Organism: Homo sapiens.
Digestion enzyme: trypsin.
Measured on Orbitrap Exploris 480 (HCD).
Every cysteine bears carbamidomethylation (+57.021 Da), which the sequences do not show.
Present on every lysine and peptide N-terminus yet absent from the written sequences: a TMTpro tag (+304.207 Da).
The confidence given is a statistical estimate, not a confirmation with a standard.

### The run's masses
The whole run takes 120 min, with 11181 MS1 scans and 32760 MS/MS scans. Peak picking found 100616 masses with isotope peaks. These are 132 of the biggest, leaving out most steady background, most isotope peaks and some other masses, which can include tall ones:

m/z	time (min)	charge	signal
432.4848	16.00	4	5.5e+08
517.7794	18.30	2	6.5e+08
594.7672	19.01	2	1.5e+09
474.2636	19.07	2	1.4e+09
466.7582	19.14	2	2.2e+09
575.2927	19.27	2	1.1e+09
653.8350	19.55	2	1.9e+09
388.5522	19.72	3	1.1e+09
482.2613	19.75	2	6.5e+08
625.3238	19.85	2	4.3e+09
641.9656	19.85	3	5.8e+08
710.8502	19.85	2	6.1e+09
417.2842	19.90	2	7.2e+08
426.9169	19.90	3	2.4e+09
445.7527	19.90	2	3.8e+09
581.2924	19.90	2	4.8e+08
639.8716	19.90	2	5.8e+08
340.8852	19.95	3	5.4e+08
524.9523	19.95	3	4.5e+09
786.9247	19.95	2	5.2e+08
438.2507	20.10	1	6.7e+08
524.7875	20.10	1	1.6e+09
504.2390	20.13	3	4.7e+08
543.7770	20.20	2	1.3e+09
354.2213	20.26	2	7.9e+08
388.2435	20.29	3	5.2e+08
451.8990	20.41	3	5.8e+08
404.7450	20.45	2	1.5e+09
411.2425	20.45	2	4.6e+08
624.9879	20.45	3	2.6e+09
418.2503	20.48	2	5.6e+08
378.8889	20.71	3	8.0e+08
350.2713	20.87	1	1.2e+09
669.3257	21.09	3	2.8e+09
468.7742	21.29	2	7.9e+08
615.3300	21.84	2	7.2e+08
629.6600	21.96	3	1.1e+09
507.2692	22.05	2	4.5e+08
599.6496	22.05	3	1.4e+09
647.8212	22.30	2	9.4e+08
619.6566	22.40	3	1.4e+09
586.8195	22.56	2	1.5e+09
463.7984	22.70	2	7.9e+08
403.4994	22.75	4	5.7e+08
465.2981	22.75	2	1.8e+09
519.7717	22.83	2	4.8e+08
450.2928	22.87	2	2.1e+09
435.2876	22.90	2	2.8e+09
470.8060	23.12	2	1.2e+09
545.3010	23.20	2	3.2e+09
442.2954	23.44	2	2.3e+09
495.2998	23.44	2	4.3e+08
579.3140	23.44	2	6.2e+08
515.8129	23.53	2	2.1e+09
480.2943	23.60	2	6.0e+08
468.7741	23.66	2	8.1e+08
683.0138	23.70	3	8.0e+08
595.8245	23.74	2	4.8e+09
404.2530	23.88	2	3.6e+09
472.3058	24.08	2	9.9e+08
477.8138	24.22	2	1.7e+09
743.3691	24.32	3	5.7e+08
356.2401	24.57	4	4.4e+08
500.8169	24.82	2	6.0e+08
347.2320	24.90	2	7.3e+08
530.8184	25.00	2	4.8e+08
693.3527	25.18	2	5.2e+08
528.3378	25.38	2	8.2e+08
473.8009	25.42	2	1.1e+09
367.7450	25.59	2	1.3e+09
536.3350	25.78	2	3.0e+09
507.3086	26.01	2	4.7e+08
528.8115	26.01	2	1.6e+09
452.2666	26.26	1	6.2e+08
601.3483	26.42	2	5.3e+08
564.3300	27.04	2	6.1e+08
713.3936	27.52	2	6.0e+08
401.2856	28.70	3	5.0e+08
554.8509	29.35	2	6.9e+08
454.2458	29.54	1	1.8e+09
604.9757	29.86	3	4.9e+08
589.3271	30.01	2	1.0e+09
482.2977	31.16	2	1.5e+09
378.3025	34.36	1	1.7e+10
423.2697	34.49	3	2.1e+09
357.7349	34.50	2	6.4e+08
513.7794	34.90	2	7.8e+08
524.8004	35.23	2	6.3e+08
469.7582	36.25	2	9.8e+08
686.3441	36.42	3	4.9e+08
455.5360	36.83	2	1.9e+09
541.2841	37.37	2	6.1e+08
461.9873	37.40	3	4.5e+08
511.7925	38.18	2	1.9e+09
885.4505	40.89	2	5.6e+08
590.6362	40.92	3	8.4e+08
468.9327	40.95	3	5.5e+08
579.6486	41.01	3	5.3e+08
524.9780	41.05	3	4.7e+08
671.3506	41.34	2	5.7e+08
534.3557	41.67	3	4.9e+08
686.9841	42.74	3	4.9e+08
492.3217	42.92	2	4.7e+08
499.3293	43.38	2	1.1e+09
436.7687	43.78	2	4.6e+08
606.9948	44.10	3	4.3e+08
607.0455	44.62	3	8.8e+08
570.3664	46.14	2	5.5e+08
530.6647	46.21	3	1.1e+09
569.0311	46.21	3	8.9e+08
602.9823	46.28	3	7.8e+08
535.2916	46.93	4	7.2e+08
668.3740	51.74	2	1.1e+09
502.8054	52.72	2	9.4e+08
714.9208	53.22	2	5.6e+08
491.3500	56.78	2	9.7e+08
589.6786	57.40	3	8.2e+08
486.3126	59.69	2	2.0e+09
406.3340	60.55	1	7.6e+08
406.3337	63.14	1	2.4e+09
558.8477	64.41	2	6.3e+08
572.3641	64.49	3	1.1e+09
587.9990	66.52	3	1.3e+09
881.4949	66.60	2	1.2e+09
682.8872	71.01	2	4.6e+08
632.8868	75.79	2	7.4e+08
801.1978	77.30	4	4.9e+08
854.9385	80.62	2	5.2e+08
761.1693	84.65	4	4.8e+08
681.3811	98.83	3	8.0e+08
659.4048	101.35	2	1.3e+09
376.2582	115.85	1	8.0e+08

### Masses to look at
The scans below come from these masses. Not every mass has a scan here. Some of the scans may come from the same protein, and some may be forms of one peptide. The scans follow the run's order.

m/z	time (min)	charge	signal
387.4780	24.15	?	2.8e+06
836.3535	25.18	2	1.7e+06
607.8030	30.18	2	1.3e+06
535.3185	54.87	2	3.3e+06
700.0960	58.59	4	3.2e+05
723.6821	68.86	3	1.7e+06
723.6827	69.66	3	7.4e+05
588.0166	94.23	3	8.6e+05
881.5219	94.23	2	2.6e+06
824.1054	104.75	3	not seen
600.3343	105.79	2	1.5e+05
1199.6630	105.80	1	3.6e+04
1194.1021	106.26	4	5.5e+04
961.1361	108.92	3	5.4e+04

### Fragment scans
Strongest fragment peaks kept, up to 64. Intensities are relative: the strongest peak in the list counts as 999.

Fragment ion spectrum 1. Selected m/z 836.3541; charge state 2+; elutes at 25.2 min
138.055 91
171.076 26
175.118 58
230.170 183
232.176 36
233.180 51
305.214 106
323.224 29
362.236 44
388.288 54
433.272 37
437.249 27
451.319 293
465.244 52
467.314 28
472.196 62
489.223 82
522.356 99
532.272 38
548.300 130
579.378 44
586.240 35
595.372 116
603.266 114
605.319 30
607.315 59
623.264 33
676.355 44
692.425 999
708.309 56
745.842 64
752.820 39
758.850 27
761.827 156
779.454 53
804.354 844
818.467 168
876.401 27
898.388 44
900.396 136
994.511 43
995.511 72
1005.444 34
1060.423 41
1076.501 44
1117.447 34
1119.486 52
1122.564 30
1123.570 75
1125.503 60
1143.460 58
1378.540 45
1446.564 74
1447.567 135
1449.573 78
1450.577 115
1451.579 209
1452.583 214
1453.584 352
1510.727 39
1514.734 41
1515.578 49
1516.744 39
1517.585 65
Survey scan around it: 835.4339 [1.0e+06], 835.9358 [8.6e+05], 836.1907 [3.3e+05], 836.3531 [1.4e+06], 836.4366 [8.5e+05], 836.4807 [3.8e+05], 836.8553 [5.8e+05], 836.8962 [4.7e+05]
Assignment: CM(ox)CPAENPGCR, probability 0.90
Fragment ions:
  175.118 y1
  305.214 cleaved tag
  437.249 a1
  465.244 b1
  472.196 y4-17
  489.223 y4
  586.240 y5-17
  603.266 y5
  708.309 b3-64
  804.354 prec-64^2
  876.401 b5-64
  900.396 y8
  1005.444 b6-64
  1060.423 y9
  1119.486 b7-64
  1143.460 y10-64

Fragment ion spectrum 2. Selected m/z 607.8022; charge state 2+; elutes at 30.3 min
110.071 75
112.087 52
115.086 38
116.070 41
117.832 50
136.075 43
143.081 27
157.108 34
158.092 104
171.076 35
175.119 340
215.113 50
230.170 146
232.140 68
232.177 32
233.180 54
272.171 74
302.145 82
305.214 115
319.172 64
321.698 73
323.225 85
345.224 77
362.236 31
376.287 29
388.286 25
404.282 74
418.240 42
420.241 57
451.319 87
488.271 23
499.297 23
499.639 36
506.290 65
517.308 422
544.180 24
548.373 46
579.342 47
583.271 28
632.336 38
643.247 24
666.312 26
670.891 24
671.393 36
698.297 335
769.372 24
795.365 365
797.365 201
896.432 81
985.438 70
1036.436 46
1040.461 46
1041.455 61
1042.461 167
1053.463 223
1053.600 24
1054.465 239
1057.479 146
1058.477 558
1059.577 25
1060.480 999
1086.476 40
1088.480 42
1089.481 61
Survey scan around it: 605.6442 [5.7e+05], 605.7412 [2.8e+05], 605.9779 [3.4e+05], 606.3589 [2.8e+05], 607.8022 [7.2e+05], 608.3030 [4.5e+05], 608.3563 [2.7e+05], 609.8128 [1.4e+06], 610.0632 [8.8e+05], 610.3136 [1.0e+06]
Assignment: DM(diox)DVVSGR, probability 0.90
Fragment ions:
  112.087 R-17 immonium
  157.108 y1-18
  158.092 y1-17
  175.119 y1
  215.113 y2-17
  232.140 y2
  302.145 y3-17
  305.214 cleaved tag
  319.172 y3
  418.240 y4
  420.241 b1
  499.297 y5-18
  517.308 y5
  583.271 b2
  632.336 y6
  698.297 b3
  769.372 a4
  795.365 y7
  797.365 b4
  896.432 b5

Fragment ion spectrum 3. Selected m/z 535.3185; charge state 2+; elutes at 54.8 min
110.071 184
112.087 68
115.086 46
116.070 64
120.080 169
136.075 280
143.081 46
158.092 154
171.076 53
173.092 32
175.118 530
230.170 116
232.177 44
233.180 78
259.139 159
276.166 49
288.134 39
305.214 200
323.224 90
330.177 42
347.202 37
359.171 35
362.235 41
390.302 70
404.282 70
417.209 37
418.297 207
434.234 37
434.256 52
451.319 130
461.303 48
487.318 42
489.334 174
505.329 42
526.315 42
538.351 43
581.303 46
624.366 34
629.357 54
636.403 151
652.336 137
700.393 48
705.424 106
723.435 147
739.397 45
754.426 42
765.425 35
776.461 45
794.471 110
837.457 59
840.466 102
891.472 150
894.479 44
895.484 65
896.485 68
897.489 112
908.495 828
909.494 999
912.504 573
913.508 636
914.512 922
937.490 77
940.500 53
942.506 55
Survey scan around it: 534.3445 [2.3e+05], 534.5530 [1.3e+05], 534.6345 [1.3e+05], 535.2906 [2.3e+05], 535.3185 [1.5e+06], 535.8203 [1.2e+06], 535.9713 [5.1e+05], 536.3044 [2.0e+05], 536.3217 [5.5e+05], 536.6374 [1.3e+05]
Assignment: IAFSATR, probability 0.99
Fragment ions:
  112.087 R-17 immonium
  120.080 F immonium
  158.092 y1-17
  175.118 y1
  259.139 y2-17
  276.166 y2
  305.214 cleaved tag
  330.177 y3-17
  347.202 y3
  390.302 a1
  417.209 y4-17
  418.297 b1
  434.234 y4
  489.334 b2
  526.315 prec-18^2
  581.303 y5
  636.403 b3
  652.336 y6
  705.424 b4-18
  723.435 b4
  776.461 b5-18
  794.471 b5

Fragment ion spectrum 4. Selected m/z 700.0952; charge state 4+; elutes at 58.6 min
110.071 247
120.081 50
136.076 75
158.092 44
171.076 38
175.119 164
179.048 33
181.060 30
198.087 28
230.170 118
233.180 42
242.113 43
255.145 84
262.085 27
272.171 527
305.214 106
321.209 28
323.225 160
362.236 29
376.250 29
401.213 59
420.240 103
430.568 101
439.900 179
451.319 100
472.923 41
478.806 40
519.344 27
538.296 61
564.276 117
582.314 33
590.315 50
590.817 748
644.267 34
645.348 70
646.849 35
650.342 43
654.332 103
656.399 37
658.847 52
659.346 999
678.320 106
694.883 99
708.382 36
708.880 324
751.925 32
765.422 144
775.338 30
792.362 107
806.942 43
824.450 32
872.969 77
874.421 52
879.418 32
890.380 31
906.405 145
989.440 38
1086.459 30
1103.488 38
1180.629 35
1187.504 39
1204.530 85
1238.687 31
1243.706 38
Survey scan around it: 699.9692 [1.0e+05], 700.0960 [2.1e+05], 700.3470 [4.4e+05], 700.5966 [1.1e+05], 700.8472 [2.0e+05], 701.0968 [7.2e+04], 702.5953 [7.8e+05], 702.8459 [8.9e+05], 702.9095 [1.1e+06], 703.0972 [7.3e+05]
Assignment: DQTIRFDHVITNM(ox)NNNYEPR, probability 0.99
Fragment ions:
  110.071 H immonium
  120.081 F immonium
  136.076 Y immonium
  158.092 y1-17
  175.119 y1
  255.145 y2-17
  262.085 int. NM(ox)
  272.171 y2
  305.214 cleaved tag
  401.213 y3
  420.240 b1
  439.900 b8^3
  472.923 b9^3
  564.276 y4
  582.314 b12^3
  590.817 b7^2
  650.342 b8-18^2
  659.346 b8^2
  678.320 y5
  708.880 b9^2
  765.422 b10^2
  775.338 y6-17
  792.362 y6
  806.942 b11-18^2
  872.969 b12^2
  906.405 y7
  989.440 y8-64
  1103.488 y9-64
  1180.629 b7
  1204.530 y10-64

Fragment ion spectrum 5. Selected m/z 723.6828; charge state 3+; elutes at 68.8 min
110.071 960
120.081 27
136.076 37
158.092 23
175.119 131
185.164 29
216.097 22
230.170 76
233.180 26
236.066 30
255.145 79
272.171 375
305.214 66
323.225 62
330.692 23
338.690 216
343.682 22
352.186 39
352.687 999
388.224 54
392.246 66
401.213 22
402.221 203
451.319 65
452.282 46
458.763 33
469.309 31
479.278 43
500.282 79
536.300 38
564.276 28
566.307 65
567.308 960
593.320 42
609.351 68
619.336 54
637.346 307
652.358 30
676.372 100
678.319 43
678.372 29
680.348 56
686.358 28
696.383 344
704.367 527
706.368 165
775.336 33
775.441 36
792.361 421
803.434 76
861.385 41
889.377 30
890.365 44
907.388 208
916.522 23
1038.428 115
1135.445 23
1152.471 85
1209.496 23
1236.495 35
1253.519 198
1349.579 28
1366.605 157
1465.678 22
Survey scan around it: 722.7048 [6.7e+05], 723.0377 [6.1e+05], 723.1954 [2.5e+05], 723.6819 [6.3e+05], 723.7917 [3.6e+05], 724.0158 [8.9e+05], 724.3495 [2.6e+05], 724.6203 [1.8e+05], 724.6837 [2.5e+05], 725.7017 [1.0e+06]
Relative to scan 4, this peptide measures about 628.33 Da lighter. Shared peaks include that scan's y1, y2, y3, y4, y5 and y6.
Assignment: FDHVITNMN(deam)NNYEPR, probability 0.99
Fragment ions:
  110.071 H immonium
  120.081 F immonium
  136.076 Y immonium
  158.092 y1-17
  175.119 y1
  216.097 int. TN
  255.145 y2-17
  272.171 y2
  305.214 cleaved tag
  343.682 b3-18^2
  352.687 b3^2
  401.213 y3
  402.221 b4^2
  452.282 b1
  458.763 b5^2
  500.282 b6-18^2
  564.276 y4
  566.307 b7^2
  567.308 b2
  676.372 a3
  678.319 y5
  686.358 b3-18
  704.367 b3
  775.336 y6-17
  775.441 a4
  792.361 y6
  803.434 b4
  889.377 y7-18
  890.365 y7-17
  907.388 y7
  916.522 b5
  1038.428 y8
  1135.445 y9-17
  1152.471 y9
  1236.495 y10-17
  1253.519 y10
  1349.579 y11-17
  1366.605 y11
  1465.678 y12

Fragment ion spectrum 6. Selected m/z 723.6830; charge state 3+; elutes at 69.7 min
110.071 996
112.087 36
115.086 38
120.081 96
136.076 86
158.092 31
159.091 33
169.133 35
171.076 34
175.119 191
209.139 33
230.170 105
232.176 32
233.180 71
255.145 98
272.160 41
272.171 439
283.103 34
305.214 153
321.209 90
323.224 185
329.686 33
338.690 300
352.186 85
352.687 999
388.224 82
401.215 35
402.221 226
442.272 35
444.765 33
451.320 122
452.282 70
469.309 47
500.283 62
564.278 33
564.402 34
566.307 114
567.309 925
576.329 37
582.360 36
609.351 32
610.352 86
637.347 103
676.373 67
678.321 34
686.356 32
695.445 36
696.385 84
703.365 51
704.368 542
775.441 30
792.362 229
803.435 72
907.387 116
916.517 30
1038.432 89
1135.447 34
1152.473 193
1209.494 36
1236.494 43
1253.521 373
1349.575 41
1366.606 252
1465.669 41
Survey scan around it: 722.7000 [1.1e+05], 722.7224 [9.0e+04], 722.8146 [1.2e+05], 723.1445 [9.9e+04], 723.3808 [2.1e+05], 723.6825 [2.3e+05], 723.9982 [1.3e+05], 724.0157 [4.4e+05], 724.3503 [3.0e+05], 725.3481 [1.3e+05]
The same precursor as scan 5. Shared peaks include scan 5's y5, y6, y7, y8, y9, y10, y11 and y12.
Assignment: FDHVITNMN(deam)NNYEPR, probability 0.98
Fragment ions:
  110.071 H immonium
  112.087 R-17 immonium
  120.081 F immonium
  136.076 Y immonium
  158.092 y1-17
  175.119 y1
  255.145 y2-17
  272.171 y2
  305.214 cleaved tag
  352.687 b3^2
  401.215 y3
  402.221 b4^2
  452.282 b1
  500.283 b6-18^2
  564.278 y4
  566.307 b7^2
  567.309 b2
  676.373 a3
  678.321 y5
  686.356 b3-18
  704.368 b3
  775.441 a4
  792.362 y6
  803.435 b4
  907.387 y7
  916.517 b5
  1038.432 y8
  1135.447 y9-17
  1152.473 y9
  1236.494 y10-17
  1253.521 y10
  1349.575 y11-17
  1366.606 y11
  1465.669 y12

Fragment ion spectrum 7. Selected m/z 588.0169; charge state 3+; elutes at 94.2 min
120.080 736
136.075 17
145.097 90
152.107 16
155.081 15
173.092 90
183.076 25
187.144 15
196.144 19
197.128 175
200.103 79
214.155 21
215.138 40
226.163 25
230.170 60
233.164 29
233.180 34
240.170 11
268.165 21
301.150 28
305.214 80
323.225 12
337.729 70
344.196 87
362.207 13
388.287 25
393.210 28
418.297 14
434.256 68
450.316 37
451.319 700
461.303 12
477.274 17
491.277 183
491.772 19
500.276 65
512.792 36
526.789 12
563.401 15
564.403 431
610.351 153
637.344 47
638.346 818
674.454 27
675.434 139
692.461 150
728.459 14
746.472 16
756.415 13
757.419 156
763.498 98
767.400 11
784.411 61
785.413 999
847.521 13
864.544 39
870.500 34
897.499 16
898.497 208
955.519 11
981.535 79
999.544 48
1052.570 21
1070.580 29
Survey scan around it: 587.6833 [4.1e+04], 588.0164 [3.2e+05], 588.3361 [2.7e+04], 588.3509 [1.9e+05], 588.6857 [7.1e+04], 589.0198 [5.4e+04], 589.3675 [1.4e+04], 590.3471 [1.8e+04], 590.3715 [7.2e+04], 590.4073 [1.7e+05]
Assignment: EGFFLTAQLK, probability 0.99
Fragment ions:
  120.080 F immonium
  145.097 int. TA-28
  155.081 int. TA-18
  173.092 int. TA
  187.144 int. LT-28
  197.128 int. LT-18
  200.103 int. AQ
  215.138 int. LT
  226.163 y1^2
  301.150 int. TAQ
  305.214 cleaved tag
  344.196 int. FLT-18
  362.207 int. FLT
  434.256 b1
  451.319 y1
  491.277 b2
  564.403 y2
  610.351 a3
  638.346 b3
  674.454 y3-18
  675.434 y3-17
  692.461 y3
  746.472 y4-17
  757.419 a4
  763.498 y4
  767.400 b4-18
  785.413 b4
  847.521 y5-17
  864.544 y5
  870.500 a5
  898.497 b5
  981.535 b6-18
  999.544 b6
  1052.570 b7-18
  1070.580 b7

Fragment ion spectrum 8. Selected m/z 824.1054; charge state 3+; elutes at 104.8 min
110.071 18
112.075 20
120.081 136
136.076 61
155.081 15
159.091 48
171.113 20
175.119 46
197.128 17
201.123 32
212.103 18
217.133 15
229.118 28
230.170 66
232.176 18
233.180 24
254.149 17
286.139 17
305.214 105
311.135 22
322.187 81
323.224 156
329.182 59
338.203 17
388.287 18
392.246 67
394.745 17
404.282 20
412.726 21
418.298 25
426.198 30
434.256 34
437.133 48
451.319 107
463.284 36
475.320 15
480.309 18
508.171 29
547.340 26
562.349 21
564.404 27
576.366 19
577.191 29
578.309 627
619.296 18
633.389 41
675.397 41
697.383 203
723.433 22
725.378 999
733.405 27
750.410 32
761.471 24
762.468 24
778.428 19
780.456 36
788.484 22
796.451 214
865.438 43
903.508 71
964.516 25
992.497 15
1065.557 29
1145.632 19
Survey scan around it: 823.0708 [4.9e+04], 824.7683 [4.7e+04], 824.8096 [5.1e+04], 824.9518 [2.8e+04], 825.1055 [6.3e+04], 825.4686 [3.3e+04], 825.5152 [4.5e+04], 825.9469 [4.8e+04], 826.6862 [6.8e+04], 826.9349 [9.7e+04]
Assignment: EIQLDLEM(ox)ITVN(deam)TVIN(deam)FR, probability 0.90
Fragment ions:
  120.081 F immonium
  175.119 y1
  305.214 cleaved tag
  322.187 y2
  434.256 b1
  547.340 b2
  675.397 b3
  750.410 y6
  788.484 b4
  865.438 y7
  903.508 b5
  964.516 y8
  1065.557 y9
  1145.632 b7

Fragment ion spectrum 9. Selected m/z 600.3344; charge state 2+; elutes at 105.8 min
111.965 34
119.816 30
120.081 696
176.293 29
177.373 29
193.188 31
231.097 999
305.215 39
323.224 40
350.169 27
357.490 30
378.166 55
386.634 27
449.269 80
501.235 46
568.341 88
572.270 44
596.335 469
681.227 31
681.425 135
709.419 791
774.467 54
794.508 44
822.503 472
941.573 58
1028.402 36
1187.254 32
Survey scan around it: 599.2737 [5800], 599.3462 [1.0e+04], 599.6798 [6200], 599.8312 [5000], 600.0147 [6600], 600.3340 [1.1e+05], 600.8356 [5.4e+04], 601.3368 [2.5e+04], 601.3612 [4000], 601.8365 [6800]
Assignment: SGFLLFPD, probability 0.98
Fragment ions:
  120.081 F immonium
  231.097 y2
  305.215 cleaved tag
  378.166 y3
  449.269 b2
  568.341 a3
  596.335 b3
  681.425 a4
  709.419 b4
  794.508 a5
  822.503 b5

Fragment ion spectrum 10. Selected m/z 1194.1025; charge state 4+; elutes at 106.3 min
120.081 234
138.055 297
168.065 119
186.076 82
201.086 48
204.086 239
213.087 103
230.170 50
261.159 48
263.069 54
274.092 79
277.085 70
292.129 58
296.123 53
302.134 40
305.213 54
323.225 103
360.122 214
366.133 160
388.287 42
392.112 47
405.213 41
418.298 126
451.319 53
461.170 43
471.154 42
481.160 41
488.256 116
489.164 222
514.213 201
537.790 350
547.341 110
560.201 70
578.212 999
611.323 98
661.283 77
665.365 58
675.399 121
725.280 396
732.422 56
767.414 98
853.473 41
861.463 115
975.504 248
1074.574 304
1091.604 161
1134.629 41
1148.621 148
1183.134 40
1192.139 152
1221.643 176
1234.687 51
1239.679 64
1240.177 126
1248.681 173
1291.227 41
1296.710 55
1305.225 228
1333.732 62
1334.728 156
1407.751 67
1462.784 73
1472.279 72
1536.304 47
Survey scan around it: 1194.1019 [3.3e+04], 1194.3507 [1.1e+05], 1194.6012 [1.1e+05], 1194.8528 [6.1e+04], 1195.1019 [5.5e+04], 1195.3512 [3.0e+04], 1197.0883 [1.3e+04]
Assignment: LEQGENVFLQATDKNSLLGM(ox)EGANSIFSGFLLFPDM(ox)EA, probability 0.99
Fragment ions:
  120.081 F immonium
  201.086 y2-18
  213.087 int. PD
  261.159 int. FL
  263.069 int. DM(ox)
  277.085 int. M(ox)E
  292.129 int. FSG
  302.134 y3-64
  305.213 cleaved tag
  360.122 int. PDM(ox)
  366.133 y3
  392.112 int. DM(ox)E
  405.213 int. IFSG
  418.298 b1
  481.160 y4
  489.164 int. PDM(ox)E
  514.213 y5-64
  547.341 b2
  560.201 y5-18
  578.212 y5
  661.283 y6-64
  675.399 b3
  725.280 y6
  732.422 b4
  861.463 b5
  975.504 b6
  1074.574 b7
  1091.604 b14^2
  1148.621 b15^2
  1183.134 b16-18^2
  1192.139 b16^2
  1221.643 b8
  1239.679 b17-18^2
  1240.177 b17-17^2
  1248.681 b17^2
  1296.710 b18-17^2
  1305.225 b18^2
  1333.732 b19^2
  1334.728 b9
  1462.784 b10

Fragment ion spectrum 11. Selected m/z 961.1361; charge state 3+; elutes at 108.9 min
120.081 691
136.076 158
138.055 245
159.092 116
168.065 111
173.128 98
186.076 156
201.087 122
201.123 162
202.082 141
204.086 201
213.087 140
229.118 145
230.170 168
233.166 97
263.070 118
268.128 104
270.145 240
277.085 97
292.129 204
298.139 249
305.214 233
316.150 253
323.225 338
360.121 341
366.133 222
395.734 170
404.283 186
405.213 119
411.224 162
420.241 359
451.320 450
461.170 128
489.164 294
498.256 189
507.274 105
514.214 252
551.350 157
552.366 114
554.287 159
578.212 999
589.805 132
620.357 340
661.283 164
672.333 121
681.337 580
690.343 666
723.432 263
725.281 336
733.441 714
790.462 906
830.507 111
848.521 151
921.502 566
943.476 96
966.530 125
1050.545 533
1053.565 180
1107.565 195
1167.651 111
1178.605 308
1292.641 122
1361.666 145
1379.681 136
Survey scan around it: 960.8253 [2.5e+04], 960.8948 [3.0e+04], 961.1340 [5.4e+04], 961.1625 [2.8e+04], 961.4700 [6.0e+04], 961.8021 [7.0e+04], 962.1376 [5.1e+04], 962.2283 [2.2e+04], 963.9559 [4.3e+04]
Compared with scan 10, this peptide measures about 1891.99 Da lighter. The peaks in common include that scan's y3, y5 and y6.
Assignment: N(deam)SLLGMEGANSIFSGFLLFPDM(ox)EA, probability 0.95; or N(deam)SLLGMEGANSIFSGFLLFP(ox)DMEA, probability 0.05
Same sequence; the site is what is uncertain.
Fragment ions for the leading candidate:
  120.081 F immonium
  173.128 int. SL-28
  201.087 y2-18
  201.123 int. SL
  202.082 int. NS
  213.087 int. PD
  263.070 int. DM(ox)
  277.085 int. M(ox)E
  292.129 int. FSG
  305.214 cleaved tag
  360.121 int. PDM(ox)
  366.133 y3
  405.213 int. IFSG
  420.241 b1
  489.164 int. PDM(ox)E
  507.274 b2
  514.214 y5-64
  578.212 y5
  620.357 b3
  661.283 y6-64
  725.281 y6
  733.441 b4
  790.462 b5
  921.502 b6
  1050.545 b7
  1107.565 b8
  1178.605 b9
  1292.641 b10
  1361.666 b11-18
  1379.681 b11

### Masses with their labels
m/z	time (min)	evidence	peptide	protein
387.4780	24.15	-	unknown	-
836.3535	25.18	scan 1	CM(ox)CPAENPGCR	FBLN5
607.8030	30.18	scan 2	DM(diox)DVVSGR	FBLN5
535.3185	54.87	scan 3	IAFSATR	C1QB
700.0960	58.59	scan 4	DQTIRFDHVITNM(ox)NNNYEPR	C1QB
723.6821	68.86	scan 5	FDHVITNMN(deam)NNYEPR	C1QB
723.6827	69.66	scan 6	FDHVITNMN(deam)NNYEPR	C1QB
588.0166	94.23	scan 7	EGFFLTAQLK	THBS2
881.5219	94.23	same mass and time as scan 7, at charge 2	EGFFLTAQLK	THBS2
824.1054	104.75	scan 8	EIQLDLEM(ox)ITVN(deam)TVIN(deam)FR	FBLN5
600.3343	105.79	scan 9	SGFLLFPD	C1QB (or a close relative)
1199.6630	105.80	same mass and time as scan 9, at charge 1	SGFLLFPD	C1QB (or a close relative)
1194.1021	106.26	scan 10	LEQGENVFLQATDKNSLLGM(ox)EGANSIFSGFLLFPDM(ox)EA	C1QB
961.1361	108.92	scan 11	N(deam)SLLGMEGANSIFSGFLLFPDM(ox)EA (site uncertain)	C1QB

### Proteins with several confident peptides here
- Scans 1, 2 and 8: 3 peptides of Fibulin-5 (FBLN5, Q9UBX5). These scans cover residues 332-342, 352-359 and 415-432 of its 448 residues.
- Scans 3, 4, 5, 6, 9, 10 and 11: 6 peptides of Complement C1q subcomponent subunit B (C1QB, P02746). These scans cover residues 122-128, 137-156 and 216-253 of its 253 residues. 1 of the peptides could also come from a close relative.